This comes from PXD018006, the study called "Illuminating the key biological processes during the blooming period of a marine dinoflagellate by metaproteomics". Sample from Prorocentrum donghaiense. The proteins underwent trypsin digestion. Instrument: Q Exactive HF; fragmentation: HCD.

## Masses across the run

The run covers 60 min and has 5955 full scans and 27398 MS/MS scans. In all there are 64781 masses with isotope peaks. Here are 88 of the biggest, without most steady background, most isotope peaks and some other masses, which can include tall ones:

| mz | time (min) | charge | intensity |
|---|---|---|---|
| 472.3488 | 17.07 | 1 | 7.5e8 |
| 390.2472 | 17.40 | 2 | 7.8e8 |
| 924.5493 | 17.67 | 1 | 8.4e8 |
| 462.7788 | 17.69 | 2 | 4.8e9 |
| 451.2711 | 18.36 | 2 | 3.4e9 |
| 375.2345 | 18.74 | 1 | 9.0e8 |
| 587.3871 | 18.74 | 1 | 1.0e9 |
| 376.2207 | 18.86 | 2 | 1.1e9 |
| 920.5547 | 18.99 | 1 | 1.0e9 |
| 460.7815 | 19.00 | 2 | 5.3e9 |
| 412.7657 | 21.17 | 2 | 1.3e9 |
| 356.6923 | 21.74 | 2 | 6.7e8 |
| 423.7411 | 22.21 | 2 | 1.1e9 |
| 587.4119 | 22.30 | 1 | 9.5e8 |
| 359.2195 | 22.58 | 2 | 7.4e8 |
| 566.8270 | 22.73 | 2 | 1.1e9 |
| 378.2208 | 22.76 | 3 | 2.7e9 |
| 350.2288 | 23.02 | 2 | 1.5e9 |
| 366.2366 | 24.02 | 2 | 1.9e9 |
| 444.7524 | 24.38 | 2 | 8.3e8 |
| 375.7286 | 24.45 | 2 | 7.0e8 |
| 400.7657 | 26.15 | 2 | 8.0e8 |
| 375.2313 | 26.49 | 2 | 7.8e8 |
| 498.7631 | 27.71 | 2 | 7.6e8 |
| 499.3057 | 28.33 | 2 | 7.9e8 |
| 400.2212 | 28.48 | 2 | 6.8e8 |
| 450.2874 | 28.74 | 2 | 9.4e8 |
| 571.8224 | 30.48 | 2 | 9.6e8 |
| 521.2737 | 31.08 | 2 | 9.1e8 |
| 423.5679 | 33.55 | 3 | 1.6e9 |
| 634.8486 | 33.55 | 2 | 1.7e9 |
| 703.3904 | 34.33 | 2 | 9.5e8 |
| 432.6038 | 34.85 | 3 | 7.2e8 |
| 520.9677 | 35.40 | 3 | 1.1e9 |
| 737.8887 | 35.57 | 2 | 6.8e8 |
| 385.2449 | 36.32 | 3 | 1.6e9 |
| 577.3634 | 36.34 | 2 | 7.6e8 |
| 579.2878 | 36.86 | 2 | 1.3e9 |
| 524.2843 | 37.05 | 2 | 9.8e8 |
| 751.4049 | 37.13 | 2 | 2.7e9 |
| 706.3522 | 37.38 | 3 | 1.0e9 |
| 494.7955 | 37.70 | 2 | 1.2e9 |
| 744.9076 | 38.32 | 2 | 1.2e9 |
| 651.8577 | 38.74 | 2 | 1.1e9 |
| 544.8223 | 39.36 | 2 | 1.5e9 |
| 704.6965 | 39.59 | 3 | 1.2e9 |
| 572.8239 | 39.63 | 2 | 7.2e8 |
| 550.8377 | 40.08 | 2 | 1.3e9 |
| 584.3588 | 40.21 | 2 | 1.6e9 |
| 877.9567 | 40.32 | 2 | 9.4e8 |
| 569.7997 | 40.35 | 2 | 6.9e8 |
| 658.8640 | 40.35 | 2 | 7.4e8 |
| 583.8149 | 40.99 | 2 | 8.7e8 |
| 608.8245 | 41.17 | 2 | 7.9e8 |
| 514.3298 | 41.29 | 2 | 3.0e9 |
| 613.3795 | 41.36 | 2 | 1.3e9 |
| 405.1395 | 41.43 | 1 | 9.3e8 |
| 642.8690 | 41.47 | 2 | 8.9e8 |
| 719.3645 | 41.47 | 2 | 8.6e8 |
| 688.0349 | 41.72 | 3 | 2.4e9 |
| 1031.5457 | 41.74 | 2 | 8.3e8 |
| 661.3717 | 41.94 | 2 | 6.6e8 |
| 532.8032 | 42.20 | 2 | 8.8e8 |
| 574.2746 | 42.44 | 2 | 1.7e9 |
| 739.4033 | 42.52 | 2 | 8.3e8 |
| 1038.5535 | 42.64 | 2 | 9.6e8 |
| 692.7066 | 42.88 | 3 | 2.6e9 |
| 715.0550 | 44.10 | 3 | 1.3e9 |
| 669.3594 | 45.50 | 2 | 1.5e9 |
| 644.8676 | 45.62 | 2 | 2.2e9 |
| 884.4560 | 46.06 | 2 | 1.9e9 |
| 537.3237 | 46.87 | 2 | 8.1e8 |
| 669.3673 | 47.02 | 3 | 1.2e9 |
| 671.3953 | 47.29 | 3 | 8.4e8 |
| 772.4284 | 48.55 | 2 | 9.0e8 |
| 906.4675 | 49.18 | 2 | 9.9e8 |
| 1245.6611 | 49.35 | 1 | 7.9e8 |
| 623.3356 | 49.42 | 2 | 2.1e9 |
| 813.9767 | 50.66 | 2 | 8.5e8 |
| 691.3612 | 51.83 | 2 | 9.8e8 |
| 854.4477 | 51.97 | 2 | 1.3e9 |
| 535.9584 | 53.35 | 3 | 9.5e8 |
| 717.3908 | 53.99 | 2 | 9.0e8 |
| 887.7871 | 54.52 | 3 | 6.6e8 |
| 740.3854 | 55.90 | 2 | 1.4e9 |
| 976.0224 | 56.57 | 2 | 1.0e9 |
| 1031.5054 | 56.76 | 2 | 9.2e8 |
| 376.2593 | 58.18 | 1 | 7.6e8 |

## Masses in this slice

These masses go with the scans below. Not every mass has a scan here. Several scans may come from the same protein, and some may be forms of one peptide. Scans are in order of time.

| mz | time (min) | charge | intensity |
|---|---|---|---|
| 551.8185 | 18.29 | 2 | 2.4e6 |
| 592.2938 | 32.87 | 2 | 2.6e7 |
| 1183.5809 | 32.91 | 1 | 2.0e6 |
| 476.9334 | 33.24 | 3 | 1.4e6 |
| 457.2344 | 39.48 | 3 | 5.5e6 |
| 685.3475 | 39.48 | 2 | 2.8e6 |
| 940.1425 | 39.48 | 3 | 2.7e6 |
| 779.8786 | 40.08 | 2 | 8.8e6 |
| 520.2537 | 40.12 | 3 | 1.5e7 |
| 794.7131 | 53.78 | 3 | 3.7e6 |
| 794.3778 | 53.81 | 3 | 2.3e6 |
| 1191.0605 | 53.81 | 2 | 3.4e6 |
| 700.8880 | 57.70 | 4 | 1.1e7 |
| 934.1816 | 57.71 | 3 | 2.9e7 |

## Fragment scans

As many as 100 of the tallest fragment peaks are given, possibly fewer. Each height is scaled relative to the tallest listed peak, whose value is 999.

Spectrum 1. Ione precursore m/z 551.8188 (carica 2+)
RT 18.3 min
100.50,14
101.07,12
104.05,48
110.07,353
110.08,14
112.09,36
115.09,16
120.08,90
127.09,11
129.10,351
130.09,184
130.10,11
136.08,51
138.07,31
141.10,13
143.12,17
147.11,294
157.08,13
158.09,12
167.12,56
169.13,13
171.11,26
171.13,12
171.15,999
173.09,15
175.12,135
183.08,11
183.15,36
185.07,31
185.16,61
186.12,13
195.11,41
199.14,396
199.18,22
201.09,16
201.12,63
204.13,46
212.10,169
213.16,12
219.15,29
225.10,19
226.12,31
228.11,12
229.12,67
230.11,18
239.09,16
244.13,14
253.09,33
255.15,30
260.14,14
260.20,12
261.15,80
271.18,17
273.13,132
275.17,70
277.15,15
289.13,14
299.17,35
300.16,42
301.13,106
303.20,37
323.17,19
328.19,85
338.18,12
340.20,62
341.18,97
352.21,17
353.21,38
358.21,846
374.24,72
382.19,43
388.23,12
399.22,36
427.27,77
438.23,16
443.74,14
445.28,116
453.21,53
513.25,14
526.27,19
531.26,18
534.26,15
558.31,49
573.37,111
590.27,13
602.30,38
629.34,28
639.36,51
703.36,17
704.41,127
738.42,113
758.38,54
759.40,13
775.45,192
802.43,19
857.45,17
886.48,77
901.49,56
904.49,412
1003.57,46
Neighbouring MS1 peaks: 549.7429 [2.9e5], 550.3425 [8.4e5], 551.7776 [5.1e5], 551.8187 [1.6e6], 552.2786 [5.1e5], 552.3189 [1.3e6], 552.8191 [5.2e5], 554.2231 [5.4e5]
Leading candidate: VVEAMKAAGVK
Confidence: 99%
Fragment annotation: 104.05: imm(M) | 129.10: y1-H2O | 130.09: y1-NH3 | 147.11: y1 | 171.15: a2 | 173.09: internal EA-CO | 183.08: internal EA-H2O | 199.14: b2 | 201.09: internal EA | 201.12: internal VE-CO | 229.12: internal VE | 260.14: internal MK | 271.18: internal KAA | 299.17: internal AAGV | 300.16: internal VEA | 303.20: y3 | 328.19: b3 | 374.24: y4 | 388.23: y8++ | 399.22: b4 | 443.74: y9-H2O++ | 445.28: y5 | 573.37: y6 | 704.41: y7 | 775.45: y8 | 857.45: b9 | 886.48: y9-H2O | 904.49: y9 | 1003.57: y10

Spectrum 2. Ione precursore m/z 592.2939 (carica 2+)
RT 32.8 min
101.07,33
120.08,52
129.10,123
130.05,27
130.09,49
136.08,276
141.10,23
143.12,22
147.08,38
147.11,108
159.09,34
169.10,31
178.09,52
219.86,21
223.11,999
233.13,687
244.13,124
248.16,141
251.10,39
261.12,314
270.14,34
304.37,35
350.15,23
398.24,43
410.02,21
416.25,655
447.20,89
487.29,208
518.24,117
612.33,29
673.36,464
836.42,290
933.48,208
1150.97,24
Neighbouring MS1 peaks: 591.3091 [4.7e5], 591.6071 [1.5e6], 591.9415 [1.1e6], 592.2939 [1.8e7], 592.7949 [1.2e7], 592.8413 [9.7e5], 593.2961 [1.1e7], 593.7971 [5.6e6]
Leading candidate: SYPYWAPATK
Confidence: 99%
Fragment annotation: 129.10: y1-H2O | 130.09: y1-NH3 | 136.08: imm(Y) | 141.10: internal AP-CO | 147.11: y1 | 159.09: imm(W) | 169.10: internal AP | 223.11: a2 | 233.13: internal YP-CO | 248.16: y2 | 251.10: b2 | 261.12: internal YP | 270.14: internal PAT | 398.24: y4-H2O | 416.25: y4 | 447.20: internal PYW | 487.29: y5 | 518.24: internal PYWA | 673.36: y6 | 836.42: y7 | 933.48: y8

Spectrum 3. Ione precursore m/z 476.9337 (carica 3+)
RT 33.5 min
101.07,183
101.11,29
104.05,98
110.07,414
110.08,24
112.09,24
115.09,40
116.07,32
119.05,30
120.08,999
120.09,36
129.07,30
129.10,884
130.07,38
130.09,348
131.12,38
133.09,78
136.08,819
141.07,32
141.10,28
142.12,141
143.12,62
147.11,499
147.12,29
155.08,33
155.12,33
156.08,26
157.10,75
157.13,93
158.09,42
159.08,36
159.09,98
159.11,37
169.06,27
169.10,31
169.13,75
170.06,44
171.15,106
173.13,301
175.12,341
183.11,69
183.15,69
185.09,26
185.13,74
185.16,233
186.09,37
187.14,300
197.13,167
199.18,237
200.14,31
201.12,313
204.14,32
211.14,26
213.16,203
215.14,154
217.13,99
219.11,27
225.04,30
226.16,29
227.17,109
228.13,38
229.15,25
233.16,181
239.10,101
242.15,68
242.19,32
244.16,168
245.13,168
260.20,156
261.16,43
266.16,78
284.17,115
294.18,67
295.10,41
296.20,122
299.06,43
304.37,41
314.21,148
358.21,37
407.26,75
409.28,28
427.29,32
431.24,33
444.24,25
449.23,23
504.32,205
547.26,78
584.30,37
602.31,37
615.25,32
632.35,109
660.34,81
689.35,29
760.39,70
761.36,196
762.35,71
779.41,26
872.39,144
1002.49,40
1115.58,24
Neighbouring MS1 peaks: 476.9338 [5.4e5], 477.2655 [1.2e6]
Leading candidate: ITVLLQGGDTFHK
Confidence: 99%
Fragment annotation: 101.07: imm(Q) | 101.11: imm(K) | 110.07: imm(H) | 120.08: imm(F) | 129.10: y1-H2O | 130.09: y1-NH3 | 147.11: y1 | 187.14: a2 | 197.13: b2-H2O | 215.14: b2 | 266.16: y2-H2O | 284.17: y2 | 296.20: b3-H2O | 314.21: b3 | 409.28: b4-H2O | 427.29: b4 | 431.24: y3 | 761.36: y7 | 872.39: y8-NH3 | 1002.49: y9 | 1115.58: y10

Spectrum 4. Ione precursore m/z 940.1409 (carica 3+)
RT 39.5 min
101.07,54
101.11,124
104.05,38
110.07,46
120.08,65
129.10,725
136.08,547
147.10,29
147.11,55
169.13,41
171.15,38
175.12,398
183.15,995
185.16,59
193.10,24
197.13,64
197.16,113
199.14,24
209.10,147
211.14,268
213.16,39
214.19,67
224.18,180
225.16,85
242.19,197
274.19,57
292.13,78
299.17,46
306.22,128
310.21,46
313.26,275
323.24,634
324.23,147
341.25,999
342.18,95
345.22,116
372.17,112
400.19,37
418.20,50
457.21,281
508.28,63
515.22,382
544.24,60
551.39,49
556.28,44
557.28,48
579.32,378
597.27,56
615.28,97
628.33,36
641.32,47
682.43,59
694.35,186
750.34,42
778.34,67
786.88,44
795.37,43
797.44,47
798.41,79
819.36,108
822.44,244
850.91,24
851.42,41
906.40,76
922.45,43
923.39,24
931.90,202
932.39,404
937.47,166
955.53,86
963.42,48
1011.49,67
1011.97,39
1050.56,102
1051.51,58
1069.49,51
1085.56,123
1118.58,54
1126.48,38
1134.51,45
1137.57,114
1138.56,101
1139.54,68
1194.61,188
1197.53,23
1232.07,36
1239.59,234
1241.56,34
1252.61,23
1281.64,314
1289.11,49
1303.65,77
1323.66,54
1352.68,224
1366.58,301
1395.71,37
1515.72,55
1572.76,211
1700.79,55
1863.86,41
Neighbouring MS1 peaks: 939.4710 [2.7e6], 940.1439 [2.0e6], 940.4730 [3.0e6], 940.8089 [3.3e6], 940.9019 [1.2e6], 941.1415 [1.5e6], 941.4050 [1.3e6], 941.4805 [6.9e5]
Leading candidate: KLVPLMDSAYQGYASGSLDKDAYAVR
Confidence: 99%
Fragment annotation: 101.07: imm(Q) | 101.11: a1 | 104.05: imm(M) | 136.08: imm(Y) | 169.13: internal VP-CO | 175.12: y1 | 185.16: internal LV-CO | 197.13: internal VP | 211.14: b4-NH3++ | 213.16: internal LV | 214.19: a2 | 224.18: b2-H2O | 225.16: b2-NH3 | 242.19: b2 | 274.19: y2 | 292.13: internal YQ | 310.21: internal LVP | 313.26: a3 | 323.24: b3-H2O | 324.23: b3-NH3 | 341.25: b3 | 342.18: internal PLM | 345.22: y3 | 457.21: internal PLMD | 508.28: y4 | 544.24: internal PLMDS | 551.39: b5 | 579.32: y5 | 615.28: internal PLMDSA | 641.32: y12++ | 682.43: b6 | 694.35: y6 | 786.88: y15++ | 822.44: y7 | 850.91: y16++ | 937.47: y8 | 955.53: b9 | 1011.49: y19++ | 1050.56: y9 | 1118.58: b10 | 1134.51: y21++ | 1137.57: y10 | 1194.61: y11 | 1239.59: y23++ | 1281.64: y12 | 1289.11: y24++ | 1303.65: b12 | 1352.68: y13 | 1515.72: y14 | 1572.76: y15 | 1863.86: y17

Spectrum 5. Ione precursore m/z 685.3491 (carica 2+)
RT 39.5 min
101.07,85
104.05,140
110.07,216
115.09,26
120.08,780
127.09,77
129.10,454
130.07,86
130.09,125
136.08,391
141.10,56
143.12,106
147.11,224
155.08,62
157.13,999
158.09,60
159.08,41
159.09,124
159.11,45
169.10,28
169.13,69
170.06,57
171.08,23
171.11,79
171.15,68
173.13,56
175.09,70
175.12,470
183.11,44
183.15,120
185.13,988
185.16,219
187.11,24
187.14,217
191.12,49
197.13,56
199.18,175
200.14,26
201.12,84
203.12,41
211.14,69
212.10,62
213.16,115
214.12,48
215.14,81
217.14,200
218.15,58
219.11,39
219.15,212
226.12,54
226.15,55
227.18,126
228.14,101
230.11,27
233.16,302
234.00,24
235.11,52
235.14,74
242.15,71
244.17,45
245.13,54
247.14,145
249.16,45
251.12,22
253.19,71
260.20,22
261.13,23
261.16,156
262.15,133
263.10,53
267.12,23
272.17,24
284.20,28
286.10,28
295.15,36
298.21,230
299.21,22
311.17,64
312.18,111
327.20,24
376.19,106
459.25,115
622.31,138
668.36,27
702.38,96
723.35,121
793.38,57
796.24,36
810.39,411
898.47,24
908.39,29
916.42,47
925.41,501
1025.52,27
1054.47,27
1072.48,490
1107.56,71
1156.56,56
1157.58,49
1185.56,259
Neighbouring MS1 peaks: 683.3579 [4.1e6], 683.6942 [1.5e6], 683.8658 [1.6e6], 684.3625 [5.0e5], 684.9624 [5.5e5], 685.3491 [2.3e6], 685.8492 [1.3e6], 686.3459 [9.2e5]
Leading candidate: AILFDSTYFHR
Confidence: 99%
Fragment annotation: 110.07: imm(H) | 120.08: imm(F) | 136.08: imm(Y) | 157.13: a2 | 158.09: y1-NH3 | 175.12: y1 | 185.13: b2 | 199.18: internal IL-CO | 227.18: internal IL | 233.16: internal LF-CO | 235.11: internal FD-CO | 261.16: internal LF | 263.10: internal FD | 295.15: y2-NH3 | 298.21: b3 | 312.18: y2 | 376.19: internal LFD | 459.25: y3 | 622.31: y4 | 723.35: y5 | 810.39: y6 | 908.39: y7-NH3 | 925.41: y7 | 1054.47: y8-H2O | 1072.48: y8 | 1185.56: y9

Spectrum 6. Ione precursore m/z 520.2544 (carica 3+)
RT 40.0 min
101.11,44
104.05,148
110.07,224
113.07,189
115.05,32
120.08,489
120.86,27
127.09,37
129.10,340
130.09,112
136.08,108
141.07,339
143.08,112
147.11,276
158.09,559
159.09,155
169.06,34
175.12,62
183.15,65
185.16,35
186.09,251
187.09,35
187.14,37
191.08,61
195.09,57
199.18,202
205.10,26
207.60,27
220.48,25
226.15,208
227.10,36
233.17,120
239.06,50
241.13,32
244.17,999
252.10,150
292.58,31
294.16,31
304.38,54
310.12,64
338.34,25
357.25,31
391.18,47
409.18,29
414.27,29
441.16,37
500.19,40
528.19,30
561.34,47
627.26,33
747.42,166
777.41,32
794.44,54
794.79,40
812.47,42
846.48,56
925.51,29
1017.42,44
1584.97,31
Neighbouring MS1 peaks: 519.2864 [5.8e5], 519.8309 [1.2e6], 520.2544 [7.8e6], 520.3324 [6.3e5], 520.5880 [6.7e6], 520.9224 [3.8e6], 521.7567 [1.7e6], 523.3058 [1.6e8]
Leading candidate: NASMDGHVWGFLPK
Confidence: 99%
Fragment annotation: 101.11: imm(K) | 104.05: imm(M) | 110.07: imm(H) | 120.08: imm(F) | 129.10: y1-H2O | 130.09: y1-NH3 | 147.11: y1 | 158.09: a2 | 159.09: imm(W) | 169.06: b2-NH3 | 186.09: b2 | 195.09: internal GH | 205.10: internal GF | 226.15: y2-H2O | 244.17: y2 | 294.16: internal GHV | 310.12: internal DGH | 357.25: y3 | 391.18: internal WGF | 561.34: y5 | 747.42: y6 | 846.48: y7

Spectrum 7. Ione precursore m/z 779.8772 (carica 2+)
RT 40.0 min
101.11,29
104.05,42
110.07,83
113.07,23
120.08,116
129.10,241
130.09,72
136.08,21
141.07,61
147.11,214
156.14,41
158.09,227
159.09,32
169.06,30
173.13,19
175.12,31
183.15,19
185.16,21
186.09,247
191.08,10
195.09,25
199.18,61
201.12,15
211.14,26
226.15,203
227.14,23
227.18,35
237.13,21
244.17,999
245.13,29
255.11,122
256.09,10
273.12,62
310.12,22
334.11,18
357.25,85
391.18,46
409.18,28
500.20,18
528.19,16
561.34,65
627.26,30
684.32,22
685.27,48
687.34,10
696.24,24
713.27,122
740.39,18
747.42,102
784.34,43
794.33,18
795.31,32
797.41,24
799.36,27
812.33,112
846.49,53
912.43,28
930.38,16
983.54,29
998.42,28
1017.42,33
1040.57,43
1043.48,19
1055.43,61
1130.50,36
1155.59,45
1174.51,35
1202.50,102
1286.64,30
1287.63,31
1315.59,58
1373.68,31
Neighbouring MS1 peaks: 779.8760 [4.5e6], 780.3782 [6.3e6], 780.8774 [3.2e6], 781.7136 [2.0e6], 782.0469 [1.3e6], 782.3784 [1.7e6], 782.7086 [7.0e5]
Same neutral mass as scan 6, in a different charge state and at about the same time. Shared peaks include scan 6's b2, y1, y2, y3, y5, y6 and y7.
Leading candidate: NASMDGHVWGFLPK
Confidence: 99%
Fragment annotation: 101.11: imm(K) | 104.05: imm(M) | 110.07: imm(H) | 120.08: imm(F) | 129.10: y1-H2O | 130.09: y1-NH3 | 147.11: y1 | 158.09: a2 | 159.09: imm(W) | 169.06: b2-NH3 | 183.15: internal LP-CO | 186.09: b2 | 195.09: internal GH | 211.14: internal LP | 226.15: y2-H2O | 227.14: y2-NH3 | 237.13: internal HV | 244.17: y2 | 245.13: a3 | 255.11: b3-H2O | 256.09: b3-NH3 | 273.12: b3 | 310.12: internal DGH | 334.11: internal SMD | 357.25: y3 | 391.18: internal WGF | 409.18: internal DGHV | 561.34: y5 | 685.27: a7 | 687.34: y12++ | 696.24: b7-NH3 | 713.27: b7 | 747.42: y6 | 784.34: a8 | 794.33: b8-H2O | 795.31: b8-NH3 | 812.33: b8 | 846.49: y7 | 983.54: y8 | 998.42: b9 | 1040.57: y9 | 1055.43: b10 | 1155.59: y10 | 1174.51: a11 | 1202.50: b11 | 1286.64: y11 | 1315.59: b12 | 1373.68: y12

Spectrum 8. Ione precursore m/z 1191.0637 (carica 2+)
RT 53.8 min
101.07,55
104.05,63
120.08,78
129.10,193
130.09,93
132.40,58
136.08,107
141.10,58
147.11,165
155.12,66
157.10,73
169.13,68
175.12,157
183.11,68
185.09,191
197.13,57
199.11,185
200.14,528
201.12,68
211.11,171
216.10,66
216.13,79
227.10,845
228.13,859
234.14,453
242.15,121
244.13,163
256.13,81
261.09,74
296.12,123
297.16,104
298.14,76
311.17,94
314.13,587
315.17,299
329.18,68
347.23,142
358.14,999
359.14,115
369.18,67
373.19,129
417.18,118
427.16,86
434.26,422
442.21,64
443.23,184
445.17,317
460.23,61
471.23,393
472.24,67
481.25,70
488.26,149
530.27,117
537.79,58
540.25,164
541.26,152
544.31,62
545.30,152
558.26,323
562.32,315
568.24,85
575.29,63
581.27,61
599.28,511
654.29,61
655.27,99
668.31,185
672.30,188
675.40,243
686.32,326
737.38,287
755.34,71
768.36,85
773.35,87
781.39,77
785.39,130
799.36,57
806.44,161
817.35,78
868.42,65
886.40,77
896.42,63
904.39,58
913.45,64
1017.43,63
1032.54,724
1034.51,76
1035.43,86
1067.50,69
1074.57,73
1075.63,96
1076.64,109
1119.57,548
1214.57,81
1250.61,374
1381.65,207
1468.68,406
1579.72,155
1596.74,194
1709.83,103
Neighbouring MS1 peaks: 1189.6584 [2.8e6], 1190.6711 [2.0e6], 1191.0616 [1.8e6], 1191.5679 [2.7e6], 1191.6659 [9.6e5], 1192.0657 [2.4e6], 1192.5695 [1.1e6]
Leading candidate: NISPEMLQSMMSPEMLQSISK
Confidence: 99%
Fragment annotation: 101.07: imm(Q) | 104.05: imm(M) | 129.10: y1-H2O | 130.09: y1-NH3 | 147.11: y1 | 157.10: internal SP-CO | 183.11: internal IS-H2O | 185.09: internal SP | 199.11: internal PE-CO | 200.14: a2 | 201.12: internal IS | 211.11: b2-NH3 | 216.10: internal QS | 216.13: y2-H2O | 227.10: internal PE | 228.13: b2 | 234.14: y2 | 242.15: internal LQ | 261.09: internal EM | 296.12: internal SPE-H2O | 297.16: b3-H2O | 298.14: b3-NH3 | 311.17: internal LQS-H2O | 314.13: internal SPE | 315.17: b3 | 329.18: internal LQS | 347.23: y3 | 358.14: internal PEM | 373.19: internal MLQ | 434.26: y4 | 445.17: internal SPEM | 460.23: internal MLQS | 471.23: internal PEML | 541.26: b5 | 544.31: y5-H2O | 545.30: y5-NH3 | 562.32: y5 | 599.28: internal PEMLQ | 654.29: b6-H2O | 655.27: b6-NH3 | 672.30: b6 | 675.40: y6 | 686.32: internal PEMLQS | 768.36: b7-NH3 | 785.39: b7 | 806.44: y7 | 896.42: b8-NH3 | 913.45: b8 | 1032.54: y9 | 1119.57: y10 | 1250.61: y11 | 1381.65: y12 | 1468.68: y13 | 1579.72: y14-NH3 | 1596.74: y14 | 1709.83: y15

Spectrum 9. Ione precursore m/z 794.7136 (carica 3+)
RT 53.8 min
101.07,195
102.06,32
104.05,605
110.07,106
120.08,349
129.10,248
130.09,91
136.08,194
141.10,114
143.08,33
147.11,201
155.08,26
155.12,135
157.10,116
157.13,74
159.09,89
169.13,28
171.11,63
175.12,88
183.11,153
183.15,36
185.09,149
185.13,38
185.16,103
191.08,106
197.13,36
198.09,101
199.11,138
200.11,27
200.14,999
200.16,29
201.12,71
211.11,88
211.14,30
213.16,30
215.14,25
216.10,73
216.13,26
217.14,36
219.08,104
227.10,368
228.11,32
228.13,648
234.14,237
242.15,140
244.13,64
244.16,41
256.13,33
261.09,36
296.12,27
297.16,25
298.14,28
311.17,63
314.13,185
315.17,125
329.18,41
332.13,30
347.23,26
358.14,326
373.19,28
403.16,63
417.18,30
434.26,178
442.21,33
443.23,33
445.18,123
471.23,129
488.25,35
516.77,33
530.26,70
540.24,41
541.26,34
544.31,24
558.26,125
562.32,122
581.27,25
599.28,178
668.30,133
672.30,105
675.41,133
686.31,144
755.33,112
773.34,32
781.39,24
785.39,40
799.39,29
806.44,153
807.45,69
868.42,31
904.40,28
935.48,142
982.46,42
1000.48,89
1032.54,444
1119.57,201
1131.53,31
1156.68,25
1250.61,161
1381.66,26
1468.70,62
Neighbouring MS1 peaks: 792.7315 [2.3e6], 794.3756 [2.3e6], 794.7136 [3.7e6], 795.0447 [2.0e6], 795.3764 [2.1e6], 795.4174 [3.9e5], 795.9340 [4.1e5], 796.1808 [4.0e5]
Leading candidate: NISPEMLQSMMSPEMLQSISK via the M+1 peak
Confidence: 99%
Fragment annotation: 101.07: imm(Q) | 102.06: imm(E) | 104.05: imm(M) | 129.10: y1-H2O | 130.09: y1-NH3 | 147.11: y1 | 157.10: internal SP-CO | 183.11: internal IS-H2O | 185.09: internal SP | 191.08: internal SM-CO | 198.09: internal QS-H2O | 199.11: internal PE-CO | 200.14: a2 | 201.12: internal IS | 211.11: b2-NH3 | 216.10: internal QS | 216.13: y2-H2O | 219.08: internal SM | 227.10: internal PE | 228.13: b2 | 234.14: y2 | 242.15: internal LQ | 261.09: internal EM | 296.12: internal SPE-H2O | 297.16: b3-H2O | 298.14: b3-NH3 | 311.17: internal LQS-H2O | 314.13: internal SPE | 315.17: b3 | 329.18: internal LQS | 347.23: y3 | 358.14: internal PEM | 373.19: internal MLQ | 434.26: y4 | 445.18: internal SPEM | 471.23: internal PEML | 516.77: y9++ | 541.26: b5 | 544.31: y5-H2O | 562.32: y5 | 599.28: internal PEMLQ | 672.30: b6 | 675.41: y6 | 686.31: internal PEMLQS | 785.39: b7 | 806.44: y7 | 935.48: y8 | 982.46: b9-H2O | 1000.48: b9 | 1032.54: y9 | 1119.57: y10 | 1131.53: b10 | 1250.61: y11 | 1381.66: y12 | 1468.70: y13

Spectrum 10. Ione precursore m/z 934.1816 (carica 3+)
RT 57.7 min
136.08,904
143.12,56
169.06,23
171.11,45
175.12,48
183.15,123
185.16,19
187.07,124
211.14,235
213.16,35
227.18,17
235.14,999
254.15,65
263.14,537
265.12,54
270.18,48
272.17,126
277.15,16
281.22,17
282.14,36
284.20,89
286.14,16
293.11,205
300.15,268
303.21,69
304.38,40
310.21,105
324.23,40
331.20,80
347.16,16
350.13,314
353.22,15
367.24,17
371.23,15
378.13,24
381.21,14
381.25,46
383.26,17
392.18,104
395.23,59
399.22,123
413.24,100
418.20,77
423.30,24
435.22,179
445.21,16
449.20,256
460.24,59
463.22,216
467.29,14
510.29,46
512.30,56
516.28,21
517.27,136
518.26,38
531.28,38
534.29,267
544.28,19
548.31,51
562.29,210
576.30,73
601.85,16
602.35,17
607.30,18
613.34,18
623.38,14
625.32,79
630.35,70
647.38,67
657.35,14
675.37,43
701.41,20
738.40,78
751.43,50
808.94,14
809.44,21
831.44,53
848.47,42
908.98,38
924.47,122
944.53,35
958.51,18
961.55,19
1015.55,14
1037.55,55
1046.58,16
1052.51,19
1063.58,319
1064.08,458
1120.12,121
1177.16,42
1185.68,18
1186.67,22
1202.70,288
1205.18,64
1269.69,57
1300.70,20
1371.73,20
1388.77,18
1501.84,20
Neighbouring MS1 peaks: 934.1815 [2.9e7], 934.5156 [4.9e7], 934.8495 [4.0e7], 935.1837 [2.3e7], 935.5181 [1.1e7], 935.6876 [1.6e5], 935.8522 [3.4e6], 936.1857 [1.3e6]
Leading candidate: VYEGILPLVAEDIADQIIFATTRPR
Confidence: 99%
Fragment annotation: 136.08: imm(Y) | 143.12: internal GI-CO | 169.06: internal EG-H2O | 171.11: internal GI | 175.12: y1 | 183.15: internal LP-CO | 185.16: internal LV-CO | 187.07: internal EG | 211.14: internal LP | 213.16: internal LV | 227.18: internal IL | 235.14: a2 | 263.14: b2 | 265.12: internal YE-CO | 272.17: y2 | 282.14: internal EGI-H2O | 284.20: internal GIL | 293.11: internal YE | 300.15: internal EGI | 310.21: internal PLV | 324.23: internal ILP | 350.13: internal YEG | 381.25: internal GILP | 392.18: b3 | 413.24: internal EGIL | 423.30: internal LPLV | 449.20: b4 | 463.22: internal YEGI | 510.29: internal PLVAE | 534.29: a5 | 544.28: b5-H2O | 562.29: b5 | 601.85: y10++ | 602.35: y10++ isotope | 613.34: y5-NH3 | 625.32: internal PLVAED | 647.38: a6 | 675.37: b6 | 701.41: y6 | 751.43: y13++ | 808.94: y14++ | 809.44: y14++ isotope | 831.44: y7-NH3 | 848.47: y7 | 908.98: y16++ | 944.53: y8-NH3 | 958.51: y17++ | 961.55: y8 | 1063.58: y19++ | 1064.08: y19++ isotope | 1120.12: y20++ | 1202.70: y10 | 1205.18: y22++ | 1269.69: y23++ | 1300.70: y11-NH3 | 1371.73: y12-NH3 | 1388.77: y12 | 1501.84: y13

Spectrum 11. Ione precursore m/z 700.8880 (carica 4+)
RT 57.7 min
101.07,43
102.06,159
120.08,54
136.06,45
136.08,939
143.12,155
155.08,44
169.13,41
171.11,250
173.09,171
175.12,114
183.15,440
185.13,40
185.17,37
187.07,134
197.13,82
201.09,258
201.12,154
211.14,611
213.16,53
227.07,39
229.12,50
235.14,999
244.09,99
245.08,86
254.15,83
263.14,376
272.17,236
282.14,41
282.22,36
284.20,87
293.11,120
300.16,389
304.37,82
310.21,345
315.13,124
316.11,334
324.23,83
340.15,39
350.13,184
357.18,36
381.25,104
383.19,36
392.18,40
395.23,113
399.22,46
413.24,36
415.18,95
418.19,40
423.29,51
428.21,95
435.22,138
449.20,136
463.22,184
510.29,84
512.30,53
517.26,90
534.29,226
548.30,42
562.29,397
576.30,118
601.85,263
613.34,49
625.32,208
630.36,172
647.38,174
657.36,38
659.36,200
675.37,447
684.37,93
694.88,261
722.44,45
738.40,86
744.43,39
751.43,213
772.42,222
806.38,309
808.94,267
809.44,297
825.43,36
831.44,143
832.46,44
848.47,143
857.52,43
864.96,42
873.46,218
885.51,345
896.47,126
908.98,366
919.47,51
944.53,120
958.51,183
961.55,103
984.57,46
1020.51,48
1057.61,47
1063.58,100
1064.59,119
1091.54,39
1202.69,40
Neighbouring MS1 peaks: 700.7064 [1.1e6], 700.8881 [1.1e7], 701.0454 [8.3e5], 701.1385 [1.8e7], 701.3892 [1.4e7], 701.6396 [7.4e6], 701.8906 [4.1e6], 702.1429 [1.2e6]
Same neutral mass as scan 10, at another charge and at about the same time. Shared peaks include scan 10's y8, y10, y10++, y13++, y14++, y16++, y17++ and y19++.
Leading candidate: VYEGILPLVAEDIADQIIFATTRPR
Confidence: 99%
Fragment annotation: 101.07: imm(Q) | 102.06: imm(E) | 120.08: imm(F) | 136.08: imm(Y) | 143.12: internal GI-CO | 155.08: internal AT-H2O | 171.11: internal GI | 173.09: internal AT | 175.12: y1 | 183.15: internal LP-CO | 185.13: internal IA | 185.17: internal LV-CO | 187.07: internal EG | 201.09: internal AE | 201.12: internal DI-CO | 211.14: internal LP | 213.16: internal LV | 227.07: internal ED-H2O | 229.12: internal DI | 235.14: a2 | 244.09: internal DQ | 245.08: internal ED | 263.14: b2 | 272.17: y2 | 282.14: internal EGI-H2O | 284.20: internal GIL | 293.11: internal YE | 300.16: internal EGI | 310.21: internal PLV | 315.13: internal ADQ | 316.11: internal AED | 324.23: internal ILP | 350.13: internal YEG | 357.18: internal DQI | 381.25: internal GILP | 392.18: b3 | 413.24: internal EGIL | 415.18: internal VAED | 423.29: internal LPLV | 428.21: internal IADQ | 449.20: b4 | 463.22: internal YEGI | 510.29: internal PLVAE | 534.29: a5 | 562.29: b5 | 601.85: y10++ | 613.34: y5-NH3 | 625.32: internal PLVAED | 647.38: a6 | 657.36: b6-H2O | 659.36: y11++ | 675.37: b6 | 684.37: y6-NH3 | 694.88: y12++ | 744.43: a7 | 751.43: y13++ | 772.42: b7 | 808.94: y14++ | 809.44: y14++ isotope | 831.44: y7-NH3 | 848.47: y7 | 857.52: a8 | 873.46: y15++ | 885.51: b8 | 908.98: y16++ | 944.53: y8-NH3 | 958.51: y17++ | 961.55: y8 | 984.57: b9 | 1057.61: y9-NH3 | 1063.58: y19++ | 1202.69: y10

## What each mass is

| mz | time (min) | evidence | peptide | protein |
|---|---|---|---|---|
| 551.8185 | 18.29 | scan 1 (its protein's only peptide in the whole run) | VVEAMKAAGVK | Dienelactone hydrolase domain-containing protein (A0ABN9QKR5) (rests on one peptide) |
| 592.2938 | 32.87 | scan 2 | SYPYWAPATK | Aspartate aminotransferase (A0ABN9VPZ8) |
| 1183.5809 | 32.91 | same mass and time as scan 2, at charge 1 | SYPYWAPATK | Aspartate aminotransferase (A0ABN9VPZ8) |
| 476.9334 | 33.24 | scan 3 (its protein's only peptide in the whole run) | ITVLLQGGDTFHK | Uncharacterized protein (A0ABN9PMD6) (rests on one peptide) |
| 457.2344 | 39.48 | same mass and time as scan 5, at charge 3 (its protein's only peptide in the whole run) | AILFDSTYFHR | Bifunctional lysine-specific demethylase and histidyl-hydroxylase (A0ABN9X0E4) (rests on one peptide) |
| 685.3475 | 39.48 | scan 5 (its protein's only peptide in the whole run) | AILFDSTYFHR | Bifunctional lysine-specific demethylase and histidyl-hydroxylase (A0ABN9X0E4) (rests on one peptide) |
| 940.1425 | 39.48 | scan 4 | KLVPLMDSAYQGYASGSLDKDAYAVR | Aspartate aminotransferase (A0ABN9VPZ8) |
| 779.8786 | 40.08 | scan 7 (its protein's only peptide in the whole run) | NASMDGHVWGFLPK | Mitochondrial inner membrane protease subunit (A0ABN9S7W9) (rests on one peptide) |
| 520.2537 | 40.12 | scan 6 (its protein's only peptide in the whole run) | NASMDGHVWGFLPK | Mitochondrial inner membrane protease subunit (A0ABN9S7W9) (rests on one peptide) |
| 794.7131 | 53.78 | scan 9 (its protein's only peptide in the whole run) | NISPEMLQSMMSPEMLQSISK via the M+1 peak | STI1 domain-containing protein (A0ABN9VVB3) (rests on one peptide) |
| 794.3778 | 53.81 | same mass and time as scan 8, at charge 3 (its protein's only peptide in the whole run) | NISPEMLQSMMSPEMLQSISK | STI1 domain-containing protein (A0ABN9VVB3) (rests on one peptide) |
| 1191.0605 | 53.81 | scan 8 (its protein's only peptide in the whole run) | NISPEMLQSMMSPEMLQSISK | STI1 domain-containing protein (A0ABN9VVB3) (rests on one peptide) |
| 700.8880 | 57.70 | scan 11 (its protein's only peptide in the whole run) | VYEGILPLVAEDIADQIIFATTRPR | SDR family NAD(P)-dependent oxidoreductase (A0ABN9PSP8) (rests on one peptide) |
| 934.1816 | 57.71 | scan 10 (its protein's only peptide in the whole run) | VYEGILPLVAEDIADQIIFATTRPR | SDR family NAD(P)-dependent oxidoreductase (A0ABN9PSP8) (rests on one peptide) |

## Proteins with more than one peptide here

- Scans 2 and 4: 2 peptides of Aspartate aminotransferase (PCOR1329_LOCUS60159, A0ABN9VPZ8, Prorocentrum cordatum). These scans cover residues 154-163 and 213-238 of its 409 residues.